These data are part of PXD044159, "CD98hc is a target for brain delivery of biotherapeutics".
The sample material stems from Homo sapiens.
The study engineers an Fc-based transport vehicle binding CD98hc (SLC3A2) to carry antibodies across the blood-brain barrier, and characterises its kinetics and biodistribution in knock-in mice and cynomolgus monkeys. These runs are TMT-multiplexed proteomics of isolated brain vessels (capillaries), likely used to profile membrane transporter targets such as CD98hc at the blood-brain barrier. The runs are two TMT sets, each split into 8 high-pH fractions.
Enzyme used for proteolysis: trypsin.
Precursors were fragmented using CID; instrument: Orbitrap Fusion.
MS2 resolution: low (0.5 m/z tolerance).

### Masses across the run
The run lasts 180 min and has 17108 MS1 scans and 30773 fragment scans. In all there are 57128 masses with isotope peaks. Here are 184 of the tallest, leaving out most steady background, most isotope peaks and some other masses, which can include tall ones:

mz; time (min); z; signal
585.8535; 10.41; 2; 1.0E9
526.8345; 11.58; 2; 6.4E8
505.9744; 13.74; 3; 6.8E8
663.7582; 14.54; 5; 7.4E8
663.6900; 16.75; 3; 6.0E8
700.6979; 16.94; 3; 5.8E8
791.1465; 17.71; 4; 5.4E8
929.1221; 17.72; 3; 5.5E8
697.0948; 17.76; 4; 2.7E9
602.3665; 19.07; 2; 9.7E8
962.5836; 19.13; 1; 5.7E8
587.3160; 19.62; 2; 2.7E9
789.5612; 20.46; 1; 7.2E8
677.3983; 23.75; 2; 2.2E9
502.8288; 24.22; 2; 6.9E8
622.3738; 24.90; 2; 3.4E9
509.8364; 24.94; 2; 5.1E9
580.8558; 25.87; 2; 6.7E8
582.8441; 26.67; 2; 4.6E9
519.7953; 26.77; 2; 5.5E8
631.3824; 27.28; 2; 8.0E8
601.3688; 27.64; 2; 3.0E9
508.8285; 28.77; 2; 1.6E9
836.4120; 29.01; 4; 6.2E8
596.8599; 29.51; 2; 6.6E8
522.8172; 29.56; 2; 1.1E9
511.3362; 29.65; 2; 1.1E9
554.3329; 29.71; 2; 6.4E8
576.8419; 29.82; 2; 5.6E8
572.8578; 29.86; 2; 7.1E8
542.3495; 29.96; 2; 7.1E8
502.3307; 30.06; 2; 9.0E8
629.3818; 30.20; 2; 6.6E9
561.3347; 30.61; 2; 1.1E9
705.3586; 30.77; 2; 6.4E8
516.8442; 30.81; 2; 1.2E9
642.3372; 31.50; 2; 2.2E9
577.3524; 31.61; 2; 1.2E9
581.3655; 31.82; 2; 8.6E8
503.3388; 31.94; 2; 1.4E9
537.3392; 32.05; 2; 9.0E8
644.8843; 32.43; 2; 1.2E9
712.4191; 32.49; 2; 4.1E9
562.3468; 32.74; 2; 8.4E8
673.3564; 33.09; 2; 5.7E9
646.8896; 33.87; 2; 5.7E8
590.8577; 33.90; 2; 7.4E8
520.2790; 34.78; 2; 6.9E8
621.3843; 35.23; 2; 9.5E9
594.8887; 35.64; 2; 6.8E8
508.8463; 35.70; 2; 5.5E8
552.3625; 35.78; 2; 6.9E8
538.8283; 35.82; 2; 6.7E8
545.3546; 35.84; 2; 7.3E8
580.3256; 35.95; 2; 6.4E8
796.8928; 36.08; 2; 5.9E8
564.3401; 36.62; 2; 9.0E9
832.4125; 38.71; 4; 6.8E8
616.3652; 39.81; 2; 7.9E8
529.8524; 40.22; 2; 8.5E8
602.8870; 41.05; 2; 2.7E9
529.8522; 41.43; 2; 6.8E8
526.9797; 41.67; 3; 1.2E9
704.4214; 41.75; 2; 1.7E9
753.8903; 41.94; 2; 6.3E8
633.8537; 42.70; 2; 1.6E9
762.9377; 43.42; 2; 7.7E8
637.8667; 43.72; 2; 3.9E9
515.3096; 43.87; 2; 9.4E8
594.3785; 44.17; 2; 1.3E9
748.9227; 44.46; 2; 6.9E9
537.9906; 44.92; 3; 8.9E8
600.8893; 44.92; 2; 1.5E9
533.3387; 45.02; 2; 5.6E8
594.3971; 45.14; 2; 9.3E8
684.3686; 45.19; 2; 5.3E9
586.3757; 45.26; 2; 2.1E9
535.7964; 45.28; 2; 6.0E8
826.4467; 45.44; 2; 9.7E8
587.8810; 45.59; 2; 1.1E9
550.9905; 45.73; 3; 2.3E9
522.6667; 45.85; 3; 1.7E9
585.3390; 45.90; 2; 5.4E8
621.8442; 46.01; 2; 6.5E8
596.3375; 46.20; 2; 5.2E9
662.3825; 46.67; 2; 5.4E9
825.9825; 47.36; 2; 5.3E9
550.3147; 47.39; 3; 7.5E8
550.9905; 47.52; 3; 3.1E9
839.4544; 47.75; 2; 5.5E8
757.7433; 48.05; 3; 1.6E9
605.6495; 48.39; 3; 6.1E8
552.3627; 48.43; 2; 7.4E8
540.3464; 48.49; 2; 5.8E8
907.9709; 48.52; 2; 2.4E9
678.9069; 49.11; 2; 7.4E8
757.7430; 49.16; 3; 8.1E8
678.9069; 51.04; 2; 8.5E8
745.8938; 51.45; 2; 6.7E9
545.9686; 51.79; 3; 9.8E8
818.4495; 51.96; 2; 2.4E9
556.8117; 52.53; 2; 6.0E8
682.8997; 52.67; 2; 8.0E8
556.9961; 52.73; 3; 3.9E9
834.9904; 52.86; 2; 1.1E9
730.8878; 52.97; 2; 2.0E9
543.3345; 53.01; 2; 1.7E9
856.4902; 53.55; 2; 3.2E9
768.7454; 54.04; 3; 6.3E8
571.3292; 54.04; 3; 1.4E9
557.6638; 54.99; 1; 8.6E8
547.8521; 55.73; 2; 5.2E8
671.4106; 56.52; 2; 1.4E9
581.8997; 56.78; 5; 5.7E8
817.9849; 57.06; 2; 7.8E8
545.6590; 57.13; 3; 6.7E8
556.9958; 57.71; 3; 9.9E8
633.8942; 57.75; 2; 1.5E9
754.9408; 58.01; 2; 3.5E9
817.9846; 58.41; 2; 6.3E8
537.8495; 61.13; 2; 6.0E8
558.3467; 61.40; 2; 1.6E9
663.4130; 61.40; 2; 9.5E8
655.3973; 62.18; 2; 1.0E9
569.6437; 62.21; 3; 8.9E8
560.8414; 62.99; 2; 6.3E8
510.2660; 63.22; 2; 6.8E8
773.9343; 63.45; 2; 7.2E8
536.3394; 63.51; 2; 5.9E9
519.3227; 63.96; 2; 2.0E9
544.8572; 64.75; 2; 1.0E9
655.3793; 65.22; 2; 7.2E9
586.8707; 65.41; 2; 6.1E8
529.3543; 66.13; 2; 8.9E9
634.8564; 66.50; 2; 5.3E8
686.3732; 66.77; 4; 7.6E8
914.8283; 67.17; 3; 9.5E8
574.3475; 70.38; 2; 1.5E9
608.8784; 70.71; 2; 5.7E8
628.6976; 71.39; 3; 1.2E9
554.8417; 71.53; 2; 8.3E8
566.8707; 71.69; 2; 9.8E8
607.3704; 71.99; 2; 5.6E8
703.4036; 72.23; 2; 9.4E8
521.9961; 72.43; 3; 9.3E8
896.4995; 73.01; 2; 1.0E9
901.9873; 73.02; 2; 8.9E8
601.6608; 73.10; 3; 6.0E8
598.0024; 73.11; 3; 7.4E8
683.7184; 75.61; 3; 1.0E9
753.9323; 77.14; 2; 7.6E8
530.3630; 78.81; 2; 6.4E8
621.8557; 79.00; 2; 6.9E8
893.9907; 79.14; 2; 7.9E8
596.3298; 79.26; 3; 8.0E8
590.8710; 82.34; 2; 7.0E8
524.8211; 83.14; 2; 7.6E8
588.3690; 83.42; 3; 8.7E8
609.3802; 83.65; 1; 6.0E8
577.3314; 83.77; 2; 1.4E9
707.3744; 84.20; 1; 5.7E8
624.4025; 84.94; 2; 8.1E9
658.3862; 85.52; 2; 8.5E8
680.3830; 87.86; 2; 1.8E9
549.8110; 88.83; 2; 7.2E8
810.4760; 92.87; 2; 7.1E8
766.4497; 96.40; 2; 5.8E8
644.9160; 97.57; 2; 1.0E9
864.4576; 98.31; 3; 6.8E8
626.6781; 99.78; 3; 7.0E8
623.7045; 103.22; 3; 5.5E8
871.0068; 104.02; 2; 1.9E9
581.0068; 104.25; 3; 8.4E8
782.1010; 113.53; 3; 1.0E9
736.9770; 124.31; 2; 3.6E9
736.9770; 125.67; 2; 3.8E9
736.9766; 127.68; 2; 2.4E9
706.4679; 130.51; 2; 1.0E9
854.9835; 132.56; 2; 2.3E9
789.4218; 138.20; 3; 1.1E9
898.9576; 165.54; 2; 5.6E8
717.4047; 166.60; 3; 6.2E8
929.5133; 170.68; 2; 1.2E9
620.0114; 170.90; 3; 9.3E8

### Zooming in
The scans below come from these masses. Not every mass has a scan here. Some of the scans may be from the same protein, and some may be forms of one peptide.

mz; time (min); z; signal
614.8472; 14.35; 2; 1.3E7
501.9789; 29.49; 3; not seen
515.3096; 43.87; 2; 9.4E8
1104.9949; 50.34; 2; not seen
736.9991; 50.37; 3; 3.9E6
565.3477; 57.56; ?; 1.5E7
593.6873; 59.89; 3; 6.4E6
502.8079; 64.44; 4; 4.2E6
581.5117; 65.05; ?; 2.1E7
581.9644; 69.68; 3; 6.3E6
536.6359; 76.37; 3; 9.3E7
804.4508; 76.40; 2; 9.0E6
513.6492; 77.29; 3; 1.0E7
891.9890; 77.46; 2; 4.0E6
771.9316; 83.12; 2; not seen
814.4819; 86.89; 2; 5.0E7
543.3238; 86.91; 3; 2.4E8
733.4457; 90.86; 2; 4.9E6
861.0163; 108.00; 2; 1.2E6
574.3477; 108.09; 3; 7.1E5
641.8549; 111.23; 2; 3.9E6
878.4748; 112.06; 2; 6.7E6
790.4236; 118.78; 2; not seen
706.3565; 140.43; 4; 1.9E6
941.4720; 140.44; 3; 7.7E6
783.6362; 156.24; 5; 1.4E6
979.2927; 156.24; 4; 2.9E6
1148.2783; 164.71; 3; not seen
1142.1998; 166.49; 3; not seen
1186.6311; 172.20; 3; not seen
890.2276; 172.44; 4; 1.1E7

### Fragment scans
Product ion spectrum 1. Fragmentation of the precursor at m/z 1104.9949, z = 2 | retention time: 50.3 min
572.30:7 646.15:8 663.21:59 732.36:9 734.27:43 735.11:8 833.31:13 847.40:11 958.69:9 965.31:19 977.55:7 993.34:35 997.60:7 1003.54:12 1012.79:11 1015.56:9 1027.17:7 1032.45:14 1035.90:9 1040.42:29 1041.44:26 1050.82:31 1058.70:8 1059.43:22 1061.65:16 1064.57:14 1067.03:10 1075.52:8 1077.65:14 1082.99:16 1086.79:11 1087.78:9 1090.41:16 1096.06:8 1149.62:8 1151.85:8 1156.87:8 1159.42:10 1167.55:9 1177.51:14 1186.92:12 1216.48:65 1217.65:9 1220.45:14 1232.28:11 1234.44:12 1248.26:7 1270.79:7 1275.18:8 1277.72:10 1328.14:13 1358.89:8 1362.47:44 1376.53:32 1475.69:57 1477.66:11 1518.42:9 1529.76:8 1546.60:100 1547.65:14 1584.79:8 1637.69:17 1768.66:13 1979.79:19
Annotated peaks: 572.30 -> b3, 646.15 -> y6-NH3, 663.21 -> y6, 732.36 -> b4, 734.27 -> y7, 735.11 -> y7 iso1, 833.31 -> b5, 847.40 -> y8, 965.31 -> a6, 993.34 -> b6, 1032.45 -> y10, 1090.41 -> b7, 1096.06 -> p-H2O^2+, 1159.42 -> b8-H2O, 1177.51 -> b8, 1216.48 -> y12, 1217.65 -> y12 iso1, 1234.44 -> b9, 1362.47 -> b10, 1376.53 -> y13, 1475.69 -> b11, 1477.66 -> y14, 1529.76 -> b12-NH3, 1546.60 -> b12, 1547.65 -> b12 iso1, 1637.69 -> y15, 1768.66 -> y16
Best candidate: [+229.1629]-PNMC[+57.0215]TC[+57.0215]PSGQIAPSC[+57.0215]GSR
Chance of being right: 0.99
Protein: Fibrillin-1 (FBN1, P35555)

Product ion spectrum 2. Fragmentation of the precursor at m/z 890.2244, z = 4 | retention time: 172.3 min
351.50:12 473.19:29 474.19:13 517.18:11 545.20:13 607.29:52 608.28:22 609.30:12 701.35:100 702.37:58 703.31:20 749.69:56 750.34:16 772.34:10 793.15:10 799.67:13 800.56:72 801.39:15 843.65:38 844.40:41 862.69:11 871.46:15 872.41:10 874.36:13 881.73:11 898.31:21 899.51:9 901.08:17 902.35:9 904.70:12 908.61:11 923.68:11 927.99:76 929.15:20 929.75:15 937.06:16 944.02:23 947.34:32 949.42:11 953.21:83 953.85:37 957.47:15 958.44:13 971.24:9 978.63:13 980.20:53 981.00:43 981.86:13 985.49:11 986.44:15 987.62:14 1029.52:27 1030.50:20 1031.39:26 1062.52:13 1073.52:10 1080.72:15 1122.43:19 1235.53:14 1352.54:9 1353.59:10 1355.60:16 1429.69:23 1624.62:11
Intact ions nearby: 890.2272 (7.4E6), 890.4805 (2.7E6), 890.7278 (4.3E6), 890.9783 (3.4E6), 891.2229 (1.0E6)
Annotated peaks: 473.19 -> y2, 607.29 -> b3, 608.28 -> b3 iso1, 701.35 -> y4, 702.37 -> y4 iso1, 772.34 -> y5, 843.65 -> y14^2+, 871.46 -> b15-H2O^2+, 927.99 -> b16-H2O^2+, 937.06 -> b16^2+, 957.47 -> b7, 980.20 -> b17^2+, 1122.43 -> b20^2+, 1355.60 -> y11-NH3, 1429.69 -> b26^2+
Best candidate: [+229.1629]-YTLPPGVDPTQ[+0.9840]VSSSLSPEGTLTVEAPMPK[+229.1629]
Chance of being right: 0.30
Runners-up: [+229.1629]-YTLPPGVDPTQVSSSLSPEGTLTVEAPMPK[+229.1629] picked at isotope +1 (prob. 0.10); anything else (prob. 0.60)
A deamidated peptide is hard to tell from a heavier isotope of the unmodified one.
Protein: Heat shock protein beta-1 (HSPB1, P04792), if the peptide is right

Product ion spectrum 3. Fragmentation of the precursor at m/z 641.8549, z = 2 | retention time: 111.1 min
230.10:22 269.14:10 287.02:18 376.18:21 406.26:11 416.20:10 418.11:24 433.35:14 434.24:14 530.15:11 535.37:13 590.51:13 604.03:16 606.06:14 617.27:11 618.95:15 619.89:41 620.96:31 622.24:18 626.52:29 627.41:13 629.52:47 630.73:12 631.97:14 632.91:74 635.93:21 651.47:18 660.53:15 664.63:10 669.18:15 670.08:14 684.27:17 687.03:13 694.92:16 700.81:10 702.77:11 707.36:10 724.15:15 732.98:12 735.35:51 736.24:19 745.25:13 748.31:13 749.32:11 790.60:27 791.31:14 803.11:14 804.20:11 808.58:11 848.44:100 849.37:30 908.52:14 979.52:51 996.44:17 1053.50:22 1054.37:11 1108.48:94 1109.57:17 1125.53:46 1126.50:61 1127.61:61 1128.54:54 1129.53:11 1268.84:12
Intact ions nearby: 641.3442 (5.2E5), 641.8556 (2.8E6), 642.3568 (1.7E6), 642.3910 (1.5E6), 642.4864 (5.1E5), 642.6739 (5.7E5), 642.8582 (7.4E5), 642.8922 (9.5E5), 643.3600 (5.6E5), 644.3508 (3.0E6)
Annotated peaks: 287.02 -> b1 or y2-NH3, 406.26 -> a2, 416.20 -> b2-H2O, 418.11 -> y3-NH3, 434.24 -> b2, 535.37 -> b3, 622.24 -> b4, 632.91 -> p-H2O^2+, 707.36 -> a5, 735.35 -> b5, 736.24 -> b5 iso1, 748.31 -> y6, 848.44 -> b6, 849.37 -> y7, 979.52 -> b7, 996.44 -> y8, 1108.48 -> b8, 1109.57 -> b8 iso1
Best candidate: [+229.1629]-GFTSLLMER
Chance of being right: 0.99
Protein: Tubulin alpha-1B chain (TUBA1B, P68363) (or a close relative)

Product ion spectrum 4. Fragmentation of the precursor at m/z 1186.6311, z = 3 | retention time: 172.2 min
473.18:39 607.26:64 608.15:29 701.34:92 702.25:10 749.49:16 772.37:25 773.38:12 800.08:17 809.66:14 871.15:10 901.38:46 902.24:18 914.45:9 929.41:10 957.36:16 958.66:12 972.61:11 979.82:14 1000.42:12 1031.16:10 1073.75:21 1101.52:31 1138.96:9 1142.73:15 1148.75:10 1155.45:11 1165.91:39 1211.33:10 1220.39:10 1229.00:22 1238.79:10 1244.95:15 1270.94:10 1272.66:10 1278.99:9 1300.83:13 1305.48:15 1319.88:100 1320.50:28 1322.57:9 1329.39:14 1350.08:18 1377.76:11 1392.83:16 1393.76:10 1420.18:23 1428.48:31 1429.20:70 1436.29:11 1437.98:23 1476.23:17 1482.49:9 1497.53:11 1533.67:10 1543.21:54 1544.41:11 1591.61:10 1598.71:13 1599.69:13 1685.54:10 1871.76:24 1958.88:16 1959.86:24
Annotated peaks: 473.18 -> y2, 607.26 -> b3, 608.15 -> b3 iso1, 701.34 -> y4, 702.25 -> y4 iso1, 749.49 -> b12^2+, 772.37 -> y5, 800.08 -> y13^2+, 901.38 -> y6, 902.24 -> y6 iso1, 957.36 -> b7, 979.82 -> b17^2+, 1000.42 -> y7, 1101.52 -> y8, 1229.00 -> b22^2+, 1278.99 -> b23^2+, 1300.83 -> y23^2+, 1319.88 -> b24-H2O^2+, 1350.08 -> y24^2+, 1429.20 -> b26^2+, 1476.23 -> y27^2+, 1533.67 -> b28-H2O^2+, 1543.21 -> b28^2+, 1591.61 -> b29^2+, 1598.71 -> y13, 1599.69 -> y13 iso1, 1871.76 -> b16, 1958.88 -> b17
Best candidate: [+229.1629]-YTLPPGVDPTQVSSSLSPEGTLTVEAPMPK[+229.1629] picked at isotope +1
Chance of being right: 0.20
Runners-up: [+229.1629]-YTLPPGVDPTQ[+0.9840]VSSSLSPEGTLTVEAPMPK[+229.1629] (prob. 0.15); anything else (prob. 0.65)
A deamidated peptide is hard to tell from a heavier isotope of the unmodified one.
Protein: Heat shock protein beta-1 (HSPB1, P04792), if the peptide is right

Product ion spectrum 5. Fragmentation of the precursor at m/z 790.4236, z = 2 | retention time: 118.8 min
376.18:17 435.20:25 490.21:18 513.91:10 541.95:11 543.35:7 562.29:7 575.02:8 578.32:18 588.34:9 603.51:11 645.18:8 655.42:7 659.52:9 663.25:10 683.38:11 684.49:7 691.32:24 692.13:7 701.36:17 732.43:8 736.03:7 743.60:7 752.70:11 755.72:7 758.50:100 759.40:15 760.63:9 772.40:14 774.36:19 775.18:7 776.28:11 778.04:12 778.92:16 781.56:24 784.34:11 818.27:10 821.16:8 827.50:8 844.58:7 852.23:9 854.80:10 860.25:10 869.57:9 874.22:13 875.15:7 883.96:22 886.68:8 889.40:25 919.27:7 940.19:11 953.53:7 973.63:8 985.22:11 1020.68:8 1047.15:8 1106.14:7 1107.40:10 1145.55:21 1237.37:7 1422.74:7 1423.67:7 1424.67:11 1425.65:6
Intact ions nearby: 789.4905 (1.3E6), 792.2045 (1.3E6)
Annotated peaks: 435.20 -> y3, 578.32 -> b4, 691.32 -> b5, 692.13 -> b5 iso1, 774.36 -> y7-H2O, 775.18 -> y7-H2O iso1, 781.56 -> p-H2O^2+, 827.50 -> b7-H2O, 889.40 -> y8, 973.63 -> b8, 1145.55 -> b10
Best candidate: [+229.1629]-GSFGLPGQGDFLR
Chance of being right: 0.90
Protein: Membrane-associated phosphatidylinositol transfer protein 2 (PITPNM2, Q9BZ72)

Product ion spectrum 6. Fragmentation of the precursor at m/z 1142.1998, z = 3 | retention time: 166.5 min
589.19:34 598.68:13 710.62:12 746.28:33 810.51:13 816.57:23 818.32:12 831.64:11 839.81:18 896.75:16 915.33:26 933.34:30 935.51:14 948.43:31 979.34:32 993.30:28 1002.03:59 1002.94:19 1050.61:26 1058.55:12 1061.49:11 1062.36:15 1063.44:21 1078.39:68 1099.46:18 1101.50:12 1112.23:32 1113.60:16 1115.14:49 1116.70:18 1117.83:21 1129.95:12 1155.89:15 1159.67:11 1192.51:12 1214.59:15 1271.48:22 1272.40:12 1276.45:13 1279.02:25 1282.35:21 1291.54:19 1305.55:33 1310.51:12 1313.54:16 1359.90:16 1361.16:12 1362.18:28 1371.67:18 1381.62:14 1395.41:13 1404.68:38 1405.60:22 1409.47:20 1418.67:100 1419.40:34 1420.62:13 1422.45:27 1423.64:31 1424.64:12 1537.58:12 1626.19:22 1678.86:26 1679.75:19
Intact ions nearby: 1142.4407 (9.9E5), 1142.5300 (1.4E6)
Annotated peaks: -
Best candidate: no peptide assigned

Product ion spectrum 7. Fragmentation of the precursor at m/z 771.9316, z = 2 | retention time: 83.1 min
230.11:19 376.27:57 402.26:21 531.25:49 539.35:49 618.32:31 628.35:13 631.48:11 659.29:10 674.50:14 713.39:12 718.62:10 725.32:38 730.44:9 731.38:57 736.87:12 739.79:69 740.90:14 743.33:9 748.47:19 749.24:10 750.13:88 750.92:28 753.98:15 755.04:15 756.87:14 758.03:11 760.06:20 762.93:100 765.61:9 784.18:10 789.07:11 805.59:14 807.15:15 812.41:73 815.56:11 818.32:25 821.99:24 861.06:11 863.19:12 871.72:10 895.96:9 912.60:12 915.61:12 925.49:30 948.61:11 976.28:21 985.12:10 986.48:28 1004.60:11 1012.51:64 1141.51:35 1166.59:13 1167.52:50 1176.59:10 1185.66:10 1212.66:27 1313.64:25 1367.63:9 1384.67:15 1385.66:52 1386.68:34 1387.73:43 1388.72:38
Annotated peaks: 376.27 -> y1, 402.26 -> b2, 531.25 -> b3, 539.35 -> y2, 618.32 -> b4, 713.39 -> b5-H2O, 725.32 -> y3, 731.38 -> b5, 762.93 -> p-H2O^2+, 812.41 -> y4, 818.32 -> b6, 925.49 -> y5, 986.48 -> b7-H2O, 1004.60 -> b7, 1012.51 -> y6, 1141.51 -> y7, 1167.52 -> b8, 1212.66 -> y8
Best candidate: [+229.1629]-TAESLSWYK[+229.1629]
Chance of being right: 0.99
Protein: Dynamin-2 (DNM2, P50570) (or a close relative)

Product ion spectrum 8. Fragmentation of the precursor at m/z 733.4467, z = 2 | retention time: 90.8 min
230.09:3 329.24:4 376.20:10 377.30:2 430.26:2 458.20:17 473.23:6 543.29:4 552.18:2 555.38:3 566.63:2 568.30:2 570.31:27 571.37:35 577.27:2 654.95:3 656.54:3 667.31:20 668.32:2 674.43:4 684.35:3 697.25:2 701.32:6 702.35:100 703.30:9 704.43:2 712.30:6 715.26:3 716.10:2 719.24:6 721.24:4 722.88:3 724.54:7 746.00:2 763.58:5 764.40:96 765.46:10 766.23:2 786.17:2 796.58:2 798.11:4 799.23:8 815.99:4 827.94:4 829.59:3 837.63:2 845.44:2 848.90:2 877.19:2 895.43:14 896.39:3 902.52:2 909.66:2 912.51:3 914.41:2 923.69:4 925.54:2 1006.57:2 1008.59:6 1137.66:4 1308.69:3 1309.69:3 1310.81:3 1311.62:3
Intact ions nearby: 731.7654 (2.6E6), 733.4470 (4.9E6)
Annotated peaks: 329.24 -> b1, 376.20 -> y1, 377.30 -> y1 iso1, 430.26 -> a2, 458.20 -> b2, 473.23 -> y2, 543.29 -> a3, 570.31 -> y3, 571.37 -> b3, 667.31 -> y4, 668.32 -> y4 iso1, 674.43 -> a4, 684.35 -> b4-H2O, 702.35 -> b4, 703.30 -> b4 iso1, 724.54 -> p-H2O^2+, 764.40 -> y5, 765.46 -> y5 iso1, 799.23 -> b5, 895.43 -> y6, 1008.59 -> y7, 1137.66 -> y8
Best candidate: [+229.1629]-VEIMPPPPK[+229.1629]
Chance of being right: 0.99
Protein: Lipoamide acyltransferase component of branched-chain alpha-keto acid dehydrogenase complex, mitochondrial (DBT, P11182)

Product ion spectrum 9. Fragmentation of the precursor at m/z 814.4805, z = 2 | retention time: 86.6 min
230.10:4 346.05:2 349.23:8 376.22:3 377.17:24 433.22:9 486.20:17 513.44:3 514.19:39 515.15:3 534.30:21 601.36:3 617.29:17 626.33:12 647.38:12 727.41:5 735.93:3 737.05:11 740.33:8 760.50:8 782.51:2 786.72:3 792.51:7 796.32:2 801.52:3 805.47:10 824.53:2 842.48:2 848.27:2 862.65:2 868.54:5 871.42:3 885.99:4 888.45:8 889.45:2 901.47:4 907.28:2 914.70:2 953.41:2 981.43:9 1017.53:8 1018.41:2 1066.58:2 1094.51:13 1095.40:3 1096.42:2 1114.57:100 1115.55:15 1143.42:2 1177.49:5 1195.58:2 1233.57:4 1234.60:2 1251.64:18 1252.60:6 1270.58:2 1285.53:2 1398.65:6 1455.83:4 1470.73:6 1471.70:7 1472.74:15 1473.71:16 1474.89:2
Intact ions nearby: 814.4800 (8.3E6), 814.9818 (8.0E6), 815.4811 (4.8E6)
Annotated peaks: 349.23 -> a1, 376.22 -> y1, 377.17 -> b1, 433.22 -> y2, 486.20 -> a2, 514.19 -> b2, 515.15 -> b2 iso1, 534.30 -> y3, 617.29 -> y9-H2O^2+, 626.33 -> y9^2+, 647.38 -> y4, 740.33 -> b4, 760.50 -> y5, 805.47 -> p-H2O^2+, 871.42 -> y6-NH3, 888.45 -> y6, 889.45 -> y6 iso1, 981.43 -> b6, 1017.53 -> y7, 1018.41 -> y7 iso1, 1066.58 -> a7, 1094.51 -> b7, 1095.40 -> b7 iso1, 1114.57 -> y8, 1115.55 -> y8 iso1, 1177.49 -> b8-H2O, 1195.58 -> b8, 1233.57 -> y9-H2O, 1251.64 -> y9, 1252.60 -> b9
Best candidate: [+229.1629]-FHPEQLITGK[+229.1629]
Chance of being right: 0.99
Protein: Tubulin alpha-1B chain (TUBA1B, P68363) (or a close relative)

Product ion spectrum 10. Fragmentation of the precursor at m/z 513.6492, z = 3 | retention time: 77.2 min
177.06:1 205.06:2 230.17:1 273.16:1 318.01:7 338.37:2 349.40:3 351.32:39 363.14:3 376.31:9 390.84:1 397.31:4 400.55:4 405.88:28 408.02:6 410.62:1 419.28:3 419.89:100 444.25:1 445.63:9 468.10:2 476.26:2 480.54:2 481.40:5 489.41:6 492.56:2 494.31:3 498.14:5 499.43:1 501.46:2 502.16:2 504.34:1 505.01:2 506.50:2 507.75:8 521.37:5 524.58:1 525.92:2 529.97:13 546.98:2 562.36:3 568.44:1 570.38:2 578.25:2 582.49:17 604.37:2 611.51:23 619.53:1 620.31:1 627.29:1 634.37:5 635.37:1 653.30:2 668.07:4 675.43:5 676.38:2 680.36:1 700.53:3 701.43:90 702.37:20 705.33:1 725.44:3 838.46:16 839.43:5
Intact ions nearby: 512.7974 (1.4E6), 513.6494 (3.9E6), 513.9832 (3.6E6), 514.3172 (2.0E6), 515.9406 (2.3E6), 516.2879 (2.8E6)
Annotated peaks: 205.06 -> b2, 351.32 -> y4^2+, 376.31 -> y1, 419.89 -> b5^2+, 445.63 -> y7^3+, 481.40 -> b4, 489.41 -> y2, 529.97 -> y5^2+, 582.49 -> b8^2+, 604.37 -> y3, 611.51 -> y6^2+, 668.07 -> y7^2+, 701.43 -> y4, 702.37 -> y4 iso1, 838.46 -> b5, 839.43 -> b5 iso1
Best candidate: GFIYK[+229.1629]PDLK[+229.1629]
Chance of being right: 0.99
Protein: Fibrillin-1 (FBN1, P35555)

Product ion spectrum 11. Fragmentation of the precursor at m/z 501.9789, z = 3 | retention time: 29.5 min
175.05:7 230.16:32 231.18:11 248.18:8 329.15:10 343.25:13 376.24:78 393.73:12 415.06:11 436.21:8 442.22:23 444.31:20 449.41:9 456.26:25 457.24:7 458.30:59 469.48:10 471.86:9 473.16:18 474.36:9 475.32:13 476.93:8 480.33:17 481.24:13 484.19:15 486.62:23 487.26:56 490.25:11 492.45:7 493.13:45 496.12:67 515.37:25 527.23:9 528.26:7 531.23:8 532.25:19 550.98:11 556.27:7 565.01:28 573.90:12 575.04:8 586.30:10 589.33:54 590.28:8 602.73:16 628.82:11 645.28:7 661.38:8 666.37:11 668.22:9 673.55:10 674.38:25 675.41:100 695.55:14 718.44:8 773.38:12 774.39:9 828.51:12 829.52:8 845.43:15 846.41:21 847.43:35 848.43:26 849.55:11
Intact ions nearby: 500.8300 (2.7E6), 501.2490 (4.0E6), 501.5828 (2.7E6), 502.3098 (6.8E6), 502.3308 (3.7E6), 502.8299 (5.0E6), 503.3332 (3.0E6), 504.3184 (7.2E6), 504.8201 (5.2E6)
Annotated peaks: 343.25 -> b4^2+, 376.24 -> y1, 393.73 -> b5^2+, 458.30 -> b6^2+, 475.32 -> y2, 487.26 -> b7^2+, 496.12 -> p-H2O^3+, 515.37 -> b8^2+ or y3-NH3, 532.25 -> y3, 565.01 -> b9^2+, 586.30 -> b3, 589.33 -> y4, 590.28 -> y4 iso1, 718.44 -> y5
Best candidate: [+229.1629]-RVTVTEGGVK[+229.1629]
Chance of being right: 0.99
Protein: RNA 2'-O-methyltransferase FBLL1 (FBLL1, A6NHQ2)

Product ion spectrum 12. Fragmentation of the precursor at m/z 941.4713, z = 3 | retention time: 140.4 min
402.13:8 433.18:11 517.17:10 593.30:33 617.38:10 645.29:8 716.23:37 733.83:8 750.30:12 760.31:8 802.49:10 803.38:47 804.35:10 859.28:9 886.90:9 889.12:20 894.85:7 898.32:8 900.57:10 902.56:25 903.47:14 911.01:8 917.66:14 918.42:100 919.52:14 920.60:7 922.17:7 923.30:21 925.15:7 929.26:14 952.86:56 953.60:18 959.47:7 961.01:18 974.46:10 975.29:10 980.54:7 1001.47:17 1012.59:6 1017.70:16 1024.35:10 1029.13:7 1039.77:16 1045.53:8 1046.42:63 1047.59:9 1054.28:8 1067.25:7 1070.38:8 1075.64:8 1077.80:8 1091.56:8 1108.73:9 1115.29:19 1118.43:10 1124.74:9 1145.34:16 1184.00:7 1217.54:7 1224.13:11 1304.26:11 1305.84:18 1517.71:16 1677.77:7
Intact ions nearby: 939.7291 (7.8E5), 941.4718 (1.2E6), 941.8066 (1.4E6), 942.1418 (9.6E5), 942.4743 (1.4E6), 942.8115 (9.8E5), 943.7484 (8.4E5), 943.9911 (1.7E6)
Annotated peaks: 402.13 -> y5^2+, 433.18 -> y2, 517.17 -> b3, 593.30 -> y3, 617.38 -> a5, 645.29 -> b5, 716.23 -> b6, 750.30 -> b13-H2O^2+, 760.31 -> y11^2+, 803.38 -> y5, 804.35 -> y5 iso1, 889.12 -> y13^2+, 902.56 -> b7, 918.42 -> y6, 919.52 -> y6 iso1, 952.86 -> b16^2+, 959.47 -> b8, 961.01 -> y15^2+, 1001.47 -> b17-H2O^2+, 1017.70 -> y7, 1046.42 -> b9, 1047.59 -> b9 iso1, 1054.28 -> y16^2+, 1145.34 -> y8 or y19-NH3^2+, 1224.13 -> b21^2+, 1517.71 -> b13, 1677.77 -> b14
Best candidate: [+229.1629]-SSLGAAWGSPC[+57.0215]TLC[+57.0215]QVDPIC[+57.0215]GK[+229.1629]
Chance of being right: 0.99
Protein: Fibrillin-1 (FBN1, P35555)

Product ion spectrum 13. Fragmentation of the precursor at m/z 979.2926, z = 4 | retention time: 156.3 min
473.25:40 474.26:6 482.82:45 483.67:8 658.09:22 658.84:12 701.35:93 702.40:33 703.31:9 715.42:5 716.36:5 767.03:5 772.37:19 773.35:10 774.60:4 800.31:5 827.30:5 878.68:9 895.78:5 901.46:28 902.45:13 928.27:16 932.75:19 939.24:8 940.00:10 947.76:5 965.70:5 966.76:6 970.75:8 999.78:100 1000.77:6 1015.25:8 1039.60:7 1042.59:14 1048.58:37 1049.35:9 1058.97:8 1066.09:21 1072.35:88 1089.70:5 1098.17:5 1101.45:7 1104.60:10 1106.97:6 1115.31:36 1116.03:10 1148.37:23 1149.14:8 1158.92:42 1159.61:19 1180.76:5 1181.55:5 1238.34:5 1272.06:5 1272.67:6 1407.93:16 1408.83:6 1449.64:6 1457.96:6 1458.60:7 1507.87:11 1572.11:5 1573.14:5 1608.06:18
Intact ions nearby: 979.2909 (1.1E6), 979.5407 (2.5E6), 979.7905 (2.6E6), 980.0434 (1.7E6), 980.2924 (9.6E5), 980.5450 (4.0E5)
Annotated peaks: 473.25 -> y2, 474.26 -> y2 iso1, 482.82 -> b4^2+, 658.09 -> b8^2+, 658.84 -> y10^2+, 701.35 -> y4, 702.40 -> y4 iso1, 715.42 -> b9^2+, 772.37 -> y5, 773.35 -> y5 iso1, 878.68 -> b12^2+, 901.46 -> y6, 902.45 -> y6 iso1, 928.27 -> b13^2+, 1015.25 -> b15^2+, 1058.97 -> b16^2+, 1101.45 -> y8, 1115.31 -> b17^2+, 1158.92 -> b18^2+, 1457.96 -> b24^2+
Best candidate: [+229.1629]-K[+229.1629]YTLPPGVDPTQVSSSLSPEGTLTVEAPMPK[+229.1629]
Chance of being right: 0.99
Protein: Heat shock protein beta-1 (HSPB1, P04792)

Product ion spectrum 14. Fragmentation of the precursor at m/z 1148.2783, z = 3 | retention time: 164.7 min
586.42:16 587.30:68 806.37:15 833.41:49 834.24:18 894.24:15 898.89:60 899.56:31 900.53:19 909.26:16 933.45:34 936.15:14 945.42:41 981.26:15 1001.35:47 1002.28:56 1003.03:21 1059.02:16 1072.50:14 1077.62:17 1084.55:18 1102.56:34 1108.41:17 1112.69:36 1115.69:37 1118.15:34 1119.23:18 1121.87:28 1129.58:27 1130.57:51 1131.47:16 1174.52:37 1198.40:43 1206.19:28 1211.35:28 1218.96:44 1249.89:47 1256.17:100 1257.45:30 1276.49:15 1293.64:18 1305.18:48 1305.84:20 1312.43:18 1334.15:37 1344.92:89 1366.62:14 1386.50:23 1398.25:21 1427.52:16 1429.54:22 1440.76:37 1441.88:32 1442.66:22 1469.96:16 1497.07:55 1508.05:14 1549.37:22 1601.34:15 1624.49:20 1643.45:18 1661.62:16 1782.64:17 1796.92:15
Annotated peaks: 586.42 -> b3, 833.41 -> y7, 834.24 -> y7 iso1, 936.15 -> b15-H2O^2+, 945.42 -> b15^2+, 1001.35 -> b16^2+, 1084.55 -> y10-H2O, 1102.56 -> y10, 1130.57 -> b9-H2O, 1131.47 -> b9-H2O iso1, 1206.19 -> b20^2+, 1276.49 -> b10 or y23^2+, 1305.18 -> b22^2+, 1334.15 -> b23^2+, 1440.76 -> y13, 1441.88 -> y13 iso1, 1469.96 -> b26^2+
Best candidate: [+229.1629]-LQDAFSSIGQSC[+57.0215]HLDLPQIAVVGGQSAGK[+229.1629] picked at isotope +1
Chance of being right: 0.55
Runners-up: [+229.1629]-LQ[+0.9840]DAFSSIGQSC[+57.0215]HLDLPQIAVVGGQSAGK[+229.1629] (prob. 0.05); anything else (prob. 0.40)
Protein: Dynamin-2 (DNM2, P50570), if the peptide is right

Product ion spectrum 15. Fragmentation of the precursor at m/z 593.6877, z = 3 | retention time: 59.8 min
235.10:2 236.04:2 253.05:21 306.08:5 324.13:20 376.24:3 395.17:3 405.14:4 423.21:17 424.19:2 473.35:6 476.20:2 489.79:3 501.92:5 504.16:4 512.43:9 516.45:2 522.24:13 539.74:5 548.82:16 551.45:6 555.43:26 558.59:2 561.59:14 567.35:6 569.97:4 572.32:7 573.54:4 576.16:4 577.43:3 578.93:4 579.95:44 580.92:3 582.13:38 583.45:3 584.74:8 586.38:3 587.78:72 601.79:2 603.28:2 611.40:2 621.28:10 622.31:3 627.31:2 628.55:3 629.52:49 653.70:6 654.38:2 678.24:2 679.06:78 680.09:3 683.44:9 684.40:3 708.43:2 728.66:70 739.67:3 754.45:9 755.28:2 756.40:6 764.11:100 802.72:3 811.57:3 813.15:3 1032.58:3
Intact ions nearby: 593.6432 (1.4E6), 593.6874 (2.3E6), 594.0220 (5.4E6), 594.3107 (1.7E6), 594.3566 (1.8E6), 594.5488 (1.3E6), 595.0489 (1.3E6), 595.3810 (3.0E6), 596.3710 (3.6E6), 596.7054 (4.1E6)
Annotated peaks: 235.10 -> b2-H2O, 253.05 -> b2, 306.08 -> b3-H2O, 324.13 -> b3, 376.24 -> y1, 405.14 -> b4-H2O, 423.21 -> b4, 424.19 -> b4 iso1, 473.35 -> y2, 522.24 -> b5, 548.82 -> b10^2+, 551.45 -> y7^2+, 555.43 -> y13^3+, 579.95 -> y8^2+, 586.38 -> y3, 587.78 -> p-H2O^3+, 603.28 -> b6-H2O, 621.28 -> b6, 622.31 -> b6 iso1, 629.52 -> y9^2+, 678.24 -> b7, 679.06 -> y10^2+, 683.44 -> y4, 684.40 -> y4 iso1, 728.66 -> y11^2+, 764.11 -> y12^2+
Best candidate: DHAVVVGVYRPLPK[+229.1629]
Chance of being right: 0.99
Protein: RNA 2'-O-methyltransferase FBLL1 (FBLL1, A6NHQ2)

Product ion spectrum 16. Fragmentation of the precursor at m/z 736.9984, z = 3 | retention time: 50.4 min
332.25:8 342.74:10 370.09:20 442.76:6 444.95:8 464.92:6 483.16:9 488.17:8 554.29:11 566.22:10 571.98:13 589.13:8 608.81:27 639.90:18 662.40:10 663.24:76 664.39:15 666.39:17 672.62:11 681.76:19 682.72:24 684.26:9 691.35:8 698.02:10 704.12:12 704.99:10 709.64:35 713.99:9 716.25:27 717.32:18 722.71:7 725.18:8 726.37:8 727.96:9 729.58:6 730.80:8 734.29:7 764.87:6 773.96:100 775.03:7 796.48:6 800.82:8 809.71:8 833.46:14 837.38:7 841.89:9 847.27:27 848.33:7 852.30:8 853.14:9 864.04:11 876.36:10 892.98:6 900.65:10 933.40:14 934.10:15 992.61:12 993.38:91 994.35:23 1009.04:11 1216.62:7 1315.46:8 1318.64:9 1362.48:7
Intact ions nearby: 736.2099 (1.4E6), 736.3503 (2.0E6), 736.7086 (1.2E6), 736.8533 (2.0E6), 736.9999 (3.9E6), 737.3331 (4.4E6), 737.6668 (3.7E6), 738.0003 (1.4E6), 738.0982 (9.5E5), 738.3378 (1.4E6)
Same neutral mass as scan 1, in a different charge state and at about the same time. The peaks in common include scan 1's b5, b6, b10, y6, y7, y8 and y12.
Annotated peaks: 332.25 -> y6^2+, 488.17 -> y9^2+, 554.29 -> b3-H2O, 566.22 -> y5, 608.81 -> y12^2+ or b9-H2O^2+, 663.24 -> y6, 664.39 -> y6 iso1, 681.76 -> b10^2+, 716.25 -> y7-H2O, 729.58 -> b11-H2O^2+, 734.29 -> y7, 764.87 -> b12-H2O^2+, 773.96 -> b12^2+, 833.46 -> b5, 847.27 -> y8, 848.33 -> y8 iso1, 993.38 -> b6, 994.35 -> b6 iso1, 1009.04 -> b17-H2O^2+, 1216.62 -> y12, 1362.48 -> b10
Best candidate: [+229.1629]-PNMC[+57.0215]TC[+57.0215]PSGQIAPSC[+57.0215]GSR
Chance of being right: 0.90
Protein: Fibrillin-1 (FBN1, P35555)

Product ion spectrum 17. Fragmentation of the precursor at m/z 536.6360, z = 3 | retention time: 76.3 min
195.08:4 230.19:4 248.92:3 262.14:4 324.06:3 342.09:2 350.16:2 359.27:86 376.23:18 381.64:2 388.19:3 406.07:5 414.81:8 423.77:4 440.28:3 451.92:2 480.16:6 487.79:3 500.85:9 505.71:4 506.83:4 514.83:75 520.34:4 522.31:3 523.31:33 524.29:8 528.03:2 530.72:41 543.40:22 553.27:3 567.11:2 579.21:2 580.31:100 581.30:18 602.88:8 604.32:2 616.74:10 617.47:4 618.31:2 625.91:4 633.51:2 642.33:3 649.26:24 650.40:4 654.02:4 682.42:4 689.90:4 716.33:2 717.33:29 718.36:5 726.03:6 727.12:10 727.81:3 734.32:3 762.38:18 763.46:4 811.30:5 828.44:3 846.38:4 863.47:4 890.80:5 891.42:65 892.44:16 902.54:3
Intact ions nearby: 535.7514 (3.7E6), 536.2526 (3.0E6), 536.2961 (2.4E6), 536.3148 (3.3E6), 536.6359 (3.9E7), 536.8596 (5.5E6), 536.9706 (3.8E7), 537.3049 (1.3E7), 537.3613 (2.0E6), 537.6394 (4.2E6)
Annotated peaks: 376.23 -> y1, 381.64 -> b5^2+, 414.81 -> y5-H2O^2+, 423.77 -> y5^2+, 514.83 -> y7-H2O^2+, 530.72 -> p-H2O^3+, 616.74 -> b9^2+ or y9^2+, 649.26 -> b4, 650.40 -> b4 iso1, 762.38 -> b5, 763.46 -> b5 iso1, 846.38 -> y5
Best candidate: [+229.1629]-M[+15.9949]GQSLQEGRK[+229.1629]
Chance of being right: 0.99
Protein: Putative uncharacterized protein encoded by LINC00208 (LINC00208, Q96KT6)

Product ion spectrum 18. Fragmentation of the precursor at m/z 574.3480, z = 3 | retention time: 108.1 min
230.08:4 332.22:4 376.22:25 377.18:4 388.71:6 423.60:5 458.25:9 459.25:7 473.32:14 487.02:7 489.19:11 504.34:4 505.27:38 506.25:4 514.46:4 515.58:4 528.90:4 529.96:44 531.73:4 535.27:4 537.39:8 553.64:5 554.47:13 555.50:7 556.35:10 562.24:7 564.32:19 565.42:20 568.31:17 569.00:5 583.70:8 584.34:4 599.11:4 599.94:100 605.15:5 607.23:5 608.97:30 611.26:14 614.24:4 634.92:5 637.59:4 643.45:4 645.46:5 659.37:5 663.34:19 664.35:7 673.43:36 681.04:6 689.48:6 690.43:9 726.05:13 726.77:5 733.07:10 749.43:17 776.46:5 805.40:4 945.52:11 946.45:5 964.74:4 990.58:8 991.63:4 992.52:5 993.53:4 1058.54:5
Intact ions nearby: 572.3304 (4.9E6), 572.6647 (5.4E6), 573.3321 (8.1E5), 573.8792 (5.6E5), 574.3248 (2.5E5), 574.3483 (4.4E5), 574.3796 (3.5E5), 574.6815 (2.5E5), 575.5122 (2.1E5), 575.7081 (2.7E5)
Annotated peaks: 376.22 -> y1, 377.18 -> y1 iso1, 388.71 -> y5^2+, 473.32 -> b7^2+, 505.27 -> y2, 506.25 -> y2 iso1, 529.96 -> b8^2+, 564.32 -> b9-H2O^2+, 568.31 -> p-H2O^3+, 599.94 -> b10-H2O^2+, 608.97 -> b10^2+, 663.34 -> y4, 673.43 -> b11^2+, 749.43 -> b5, 776.46 -> y5, 945.52 -> b7, 946.45 -> b7 iso1, 1058.54 -> b8
Best candidate: [+229.1629]-LATYAPVISAEK[+229.1629]
Chance of being right: 0.99
Protein: Tubulin alpha-1B chain (TUBA1B, P68363) (or a close relative)

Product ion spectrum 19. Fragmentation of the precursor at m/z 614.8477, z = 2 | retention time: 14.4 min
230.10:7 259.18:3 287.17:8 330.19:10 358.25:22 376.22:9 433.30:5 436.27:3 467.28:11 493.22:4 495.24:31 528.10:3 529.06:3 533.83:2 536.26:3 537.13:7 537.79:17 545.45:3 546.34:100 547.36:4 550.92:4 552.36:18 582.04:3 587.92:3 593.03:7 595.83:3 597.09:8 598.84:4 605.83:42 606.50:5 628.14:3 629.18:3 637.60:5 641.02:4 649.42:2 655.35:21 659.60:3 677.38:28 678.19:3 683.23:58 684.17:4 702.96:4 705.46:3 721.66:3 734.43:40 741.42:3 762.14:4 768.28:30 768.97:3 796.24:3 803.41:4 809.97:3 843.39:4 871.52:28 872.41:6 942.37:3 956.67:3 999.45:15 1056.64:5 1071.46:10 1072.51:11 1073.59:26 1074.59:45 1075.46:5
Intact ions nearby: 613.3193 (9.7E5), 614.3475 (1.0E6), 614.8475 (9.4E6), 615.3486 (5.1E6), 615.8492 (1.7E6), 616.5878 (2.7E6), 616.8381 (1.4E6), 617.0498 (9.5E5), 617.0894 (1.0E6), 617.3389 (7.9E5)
Annotated peaks: 259.18 -> a1, 287.17 -> b1, 330.19 -> a2, 358.25 -> b2, 376.22 -> y1, 433.30 -> y2, 436.27 -> y6^2+, 467.28 -> a3, 495.24 -> b3, 546.34 -> y3, 547.36 -> y3 iso1, 552.36 -> b4, 605.83 -> p-H2O^2+, 655.35 -> a5, 677.38 -> y4, 678.19 -> y4 iso1, 683.23 -> b5, 684.17 -> b5 iso1, 734.43 -> y5, 871.52 -> y6, 872.41 -> y6 iso1
Best candidate: [+229.1629]-GAHGMP[+15.9949]GK[+229.1629]
Chance of being right: 0.99
Protein: Collagen alpha-2(V) chain (COL5A2, P05997)

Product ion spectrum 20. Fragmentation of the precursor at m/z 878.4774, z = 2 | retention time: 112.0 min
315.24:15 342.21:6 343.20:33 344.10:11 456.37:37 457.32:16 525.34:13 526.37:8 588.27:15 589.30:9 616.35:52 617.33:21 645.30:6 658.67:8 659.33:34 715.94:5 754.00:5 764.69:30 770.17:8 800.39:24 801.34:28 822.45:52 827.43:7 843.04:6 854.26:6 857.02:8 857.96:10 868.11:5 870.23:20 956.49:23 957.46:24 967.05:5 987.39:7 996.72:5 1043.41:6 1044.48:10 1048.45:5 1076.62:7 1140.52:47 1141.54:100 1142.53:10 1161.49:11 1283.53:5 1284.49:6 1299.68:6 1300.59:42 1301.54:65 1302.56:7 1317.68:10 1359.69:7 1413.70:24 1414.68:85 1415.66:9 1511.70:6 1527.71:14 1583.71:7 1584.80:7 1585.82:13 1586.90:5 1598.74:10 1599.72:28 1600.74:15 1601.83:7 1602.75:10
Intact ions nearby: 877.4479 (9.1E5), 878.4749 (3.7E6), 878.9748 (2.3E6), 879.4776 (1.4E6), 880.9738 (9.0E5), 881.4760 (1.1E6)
Annotated peaks: 315.24 -> a1, 343.20 -> y3 or b1, 456.37 -> b2, 457.32 -> b2 iso1, 588.27 -> a3, 616.35 -> b3, 617.33 -> b3 iso1, 659.33 -> b10^2+, 800.39 -> y7, 827.43 -> b6, 870.23 -> p-NH3^2+, 956.49 -> b7, 1043.41 -> y10, 1140.52 -> y11, 1283.53 -> y12-NH3, 1299.68 -> b10-NH3, 1300.59 -> y12, 1413.70 -> y13 or b11, 1527.71 -> b12
Best candidate: [+229.1629]-ILC[+57.0215]PGGEGFRPNPI
Chance of being right: 0.99
Protein: Fibrillin-1 (FBN1, P35555)

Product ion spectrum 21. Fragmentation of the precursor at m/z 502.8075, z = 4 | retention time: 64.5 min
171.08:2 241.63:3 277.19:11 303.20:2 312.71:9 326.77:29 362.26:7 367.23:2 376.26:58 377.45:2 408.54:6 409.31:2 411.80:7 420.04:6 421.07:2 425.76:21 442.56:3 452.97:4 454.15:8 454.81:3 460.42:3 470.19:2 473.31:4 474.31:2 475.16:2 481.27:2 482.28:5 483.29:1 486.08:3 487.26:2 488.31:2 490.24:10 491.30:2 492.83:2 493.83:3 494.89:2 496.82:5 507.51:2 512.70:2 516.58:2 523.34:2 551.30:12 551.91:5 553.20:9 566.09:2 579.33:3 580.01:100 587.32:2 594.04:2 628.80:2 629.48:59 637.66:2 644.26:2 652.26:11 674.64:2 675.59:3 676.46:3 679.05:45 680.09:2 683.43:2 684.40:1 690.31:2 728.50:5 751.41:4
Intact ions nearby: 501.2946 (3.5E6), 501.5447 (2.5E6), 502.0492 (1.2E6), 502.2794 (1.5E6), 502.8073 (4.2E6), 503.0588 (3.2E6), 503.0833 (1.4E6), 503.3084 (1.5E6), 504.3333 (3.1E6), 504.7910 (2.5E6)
Compared with scan 15, this peptide measures about 229.16 Da heavier. The peaks in common include that scan's y1, y2, y4, y7^2+, y8^2+, y9^2+, y10^2+ and y11^2+. Shifted by that mass: scan 15's b2 to 482.28, b3 to 553.20, b4 to 652.26, b5 to 751.41.
Annotated peaks: 241.63 -> b2^2+, 277.19 -> b3^2+, 326.77 -> b4^2+, 376.26 -> y1, 377.45 -> y1 iso1, 425.76 -> b6^2+, 473.31 -> y2, 474.31 -> y2 iso1, 482.28 -> b2, 483.29 -> b2 iso1, 551.30 -> y7^2+, 553.20 -> b3, 580.01 -> y8^2+, 629.48 -> y9^2+, 652.26 -> b4, 679.05 -> y10^2+, 683.43 -> y4, 684.40 -> y4 iso1, 728.50 -> y11^2+, 751.41 -> b5
Best candidate: [+229.1629]-DHAVVVGVYRPLPK[+229.1629]
Chance of being right: 0.99
Protein: RNA 2'-O-methyltransferase FBLL1 (FBLL1, A6NHQ2)

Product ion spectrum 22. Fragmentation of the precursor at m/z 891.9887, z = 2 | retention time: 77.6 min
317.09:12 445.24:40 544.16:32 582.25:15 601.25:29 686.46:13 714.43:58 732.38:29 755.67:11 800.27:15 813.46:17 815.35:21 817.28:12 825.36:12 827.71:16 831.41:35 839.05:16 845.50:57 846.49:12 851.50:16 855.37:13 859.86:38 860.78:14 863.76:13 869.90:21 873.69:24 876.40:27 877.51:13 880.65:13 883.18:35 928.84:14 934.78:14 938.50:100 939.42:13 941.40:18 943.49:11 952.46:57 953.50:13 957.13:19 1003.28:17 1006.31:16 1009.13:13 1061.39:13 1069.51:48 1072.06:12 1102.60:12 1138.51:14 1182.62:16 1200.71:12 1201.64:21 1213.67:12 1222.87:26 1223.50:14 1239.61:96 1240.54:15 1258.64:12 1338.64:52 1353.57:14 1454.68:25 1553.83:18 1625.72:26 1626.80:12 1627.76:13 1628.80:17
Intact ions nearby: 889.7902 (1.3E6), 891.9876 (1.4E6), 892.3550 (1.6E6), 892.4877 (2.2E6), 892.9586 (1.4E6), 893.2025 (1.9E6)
Annotated peaks: 317.09 -> b1, 445.24 -> b2, 544.16 -> b3, 582.25 -> y6, 601.25 -> b4, 686.46 -> a5, 714.43 -> b5, 825.36 -> y9, 845.50 -> b6, 846.49 -> b6 iso1, 883.18 -> p-H2O^2+, 938.50 -> y10, 939.42 -> y10 iso1, 941.40 -> b7-NH3, 1069.51 -> y11, 1102.60 -> b9, 1182.62 -> y12, 1201.64 -> b10, 1239.61 -> y13, 1240.54 -> y13 iso1, 1258.64 -> b11, 1338.64 -> y14, 1454.68 -> b13
Best candidate: [+229.1629]-SQVGLMP[+15.9949]GSVGPVGPR
Chance of being right: 0.99
Protein: Collagen alpha-2(V) chain (COL5A2, P05997)

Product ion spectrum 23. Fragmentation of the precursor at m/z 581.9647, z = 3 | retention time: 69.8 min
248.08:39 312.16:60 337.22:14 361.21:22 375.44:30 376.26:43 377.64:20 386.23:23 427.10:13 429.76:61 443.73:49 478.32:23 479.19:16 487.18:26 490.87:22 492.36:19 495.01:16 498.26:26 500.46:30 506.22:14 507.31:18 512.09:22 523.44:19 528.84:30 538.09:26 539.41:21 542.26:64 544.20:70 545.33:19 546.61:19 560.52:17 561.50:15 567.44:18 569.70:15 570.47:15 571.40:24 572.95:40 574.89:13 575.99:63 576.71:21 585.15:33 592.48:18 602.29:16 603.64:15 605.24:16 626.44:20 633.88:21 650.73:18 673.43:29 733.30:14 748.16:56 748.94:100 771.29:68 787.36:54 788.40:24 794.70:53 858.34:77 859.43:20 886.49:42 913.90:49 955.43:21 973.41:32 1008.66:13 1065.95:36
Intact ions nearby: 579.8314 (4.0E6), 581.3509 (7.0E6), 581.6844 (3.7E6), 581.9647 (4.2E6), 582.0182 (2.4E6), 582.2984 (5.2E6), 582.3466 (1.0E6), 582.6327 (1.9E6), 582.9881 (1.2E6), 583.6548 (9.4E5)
Annotated peaks: 312.16 -> y2, 386.23 -> y6^2+, 427.10 -> y3, 429.76 -> y7^2+, 443.73 -> b6^2+, 478.32 -> b7-H2O^2+, 487.18 -> b7^2+, 498.26 -> y4, 542.26 -> b3, 571.40 -> b8-H2O^2+, 575.99 -> p-H2O^3+, 585.15 -> y5, 673.43 -> b4, 771.29 -> y6, 787.36 -> b5, 788.40 -> b5 iso1, 858.34 -> y7, 859.43 -> y7 iso1, 886.49 -> b6, 955.43 -> b7-H2O, 973.41 -> b7
Best candidate: [+229.1629]-AQIMNVSWSADHR
Chance of being right: 0.99
Protein: Lipoamide acyltransferase component of branched-chain alpha-keto acid dehydrogenase complex, mitochondrial (DBT, P11182)

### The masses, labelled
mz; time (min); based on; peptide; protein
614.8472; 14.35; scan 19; [+229.1629]-GAHGMP[+15.9949]GK[+229.1629]; COL5A2
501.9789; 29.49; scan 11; [+229.1629]-RVTVTEGGVK[+229.1629]; FBLL1
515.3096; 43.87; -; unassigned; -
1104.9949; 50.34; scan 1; [+229.1629]-PNMC[+57.0215]TC[+57.0215]PSGQIAPSC[+57.0215]GSR; FBN1
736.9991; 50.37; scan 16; [+229.1629]-PNMC[+57.0215]TC[+57.0215]PSGQIAPSC[+57.0215]GSR; FBN1
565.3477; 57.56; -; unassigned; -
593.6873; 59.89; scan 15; DHAVVVGVYRPLPK[+229.1629]; FBLL1
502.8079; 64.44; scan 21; [+229.1629]-DHAVVVGVYRPLPK[+229.1629]; FBLL1
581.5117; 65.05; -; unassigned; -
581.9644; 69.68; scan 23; [+229.1629]-AQIMNVSWSADHR; DBT
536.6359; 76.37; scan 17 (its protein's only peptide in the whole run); [+229.1629]-M[+15.9949]GQSLQEGRK[+229.1629]; LINC00208 (rests on one peptide)
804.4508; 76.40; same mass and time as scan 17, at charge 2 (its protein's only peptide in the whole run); [+229.1629]-M[+15.9949]GQSLQEGRK[+229.1629]; LINC00208 (rests on one peptide)
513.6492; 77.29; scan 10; GFIYK[+229.1629]PDLK[+229.1629]; FBN1
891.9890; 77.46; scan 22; [+229.1629]-SQVGLMP[+15.9949]GSVGPVGPR; COL5A2
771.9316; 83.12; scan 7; [+229.1629]-TAESLSWYK[+229.1629]; DNM2 (or a close relative)
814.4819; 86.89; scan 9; [+229.1629]-FHPEQLITGK[+229.1629]; TUBA1B (or a close relative)
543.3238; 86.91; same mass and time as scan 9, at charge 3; [+229.1629]-FHPEQLITGK[+229.1629]; TUBA1B (or a close relative)
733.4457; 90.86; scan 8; [+229.1629]-VEIMPPPPK[+229.1629]; DBT
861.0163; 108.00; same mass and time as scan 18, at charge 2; [+229.1629]-LATYAPVISAEK[+229.1629]; TUBA1B (or a close relative)
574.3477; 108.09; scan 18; [+229.1629]-LATYAPVISAEK[+229.1629]; TUBA1B (or a close relative)
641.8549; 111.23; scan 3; [+229.1629]-GFTSLLMER; TUBA1B (or a close relative)
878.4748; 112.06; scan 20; [+229.1629]-ILC[+57.0215]PGGEGFRPNPI; FBN1
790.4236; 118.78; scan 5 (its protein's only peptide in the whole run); [+229.1629]-GSFGLPGQGDFLR; PITPNM2 (rests on one peptide)
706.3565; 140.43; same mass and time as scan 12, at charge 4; [+229.1629]-SSLGAAWGSPC[+57.0215]TLC[+57.0215]QVDPIC[+57.0215]GK[+229.1629]; FBN1
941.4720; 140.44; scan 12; [+229.1629]-SSLGAAWGSPC[+57.0215]TLC[+57.0215]QVDPIC[+57.0215]GK[+229.1629]; FBN1
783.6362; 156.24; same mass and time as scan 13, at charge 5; [+229.1629]-K[+229.1629]YTLPPGVDPTQVSSSLSPEGTLTVEAPMPK[+229.1629]; HSPB1
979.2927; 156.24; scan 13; [+229.1629]-K[+229.1629]YTLPPGVDPTQVSSSLSPEGTLTVEAPMPK[+229.1629]; HSPB1
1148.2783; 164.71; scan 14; [+229.1629]-LQDAFSSIGQSC[+57.0215]HLDLPQIAVVGGQSAGK[+229.1629] picked at isotope +1 (uncertain); DNM2, if the peptide is right
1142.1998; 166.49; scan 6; unassigned; -
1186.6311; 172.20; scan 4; [+229.1629]-YTLPPGVDPTQVSSSLSPEGTLTVEAPMPK[+229.1629] picked at isotope +1 (only a guess); HSPB1, if the peptide is right
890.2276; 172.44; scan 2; [+229.1629]-YTLPPGVDPTQ[+0.9840]VSSSLSPEGTLTVEAPMPK[+229.1629] (only a guess); HSPB1, if the peptide is right

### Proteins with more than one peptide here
- Scans 1, 10, 12, 16 and 20: 4 peptides of Fibrillin-1 (FBN1, P35555). These scans cover residues 97-114, 795-803, 877-898 and 1587-1600 of its 2871 residues.
- Scans 3, 9 and 18: 3 peptides of Tubulin alpha-1B chain (TUBA1B, P68363). These scans cover residues 87-96, 148-156 and 269-280 of its 451 residues. Each could also come from a close relative.
- Scans 8 and 23: 2 peptides of Lipoamide acyltransferase component of branched-chain alpha-keto acid dehydrogenase complex, mitochondrial (DBT, P11182). These scans cover residues 223-231 and 441-453 of its 482 residues.
- Scans 11, 15 and 21: 2 peptides of RNA 2'-O-methyltransferase FBLL1 (FBLL1, A6NHQ2). These scans cover residues 134-143 and 317-330 of its 334 residues.
- Scans 19 and 22: 2 peptides of Collagen alpha-2(V) chain (COL5A2, P05997). These scans cover residues 206-221 and 357-364 of its 1499 residues.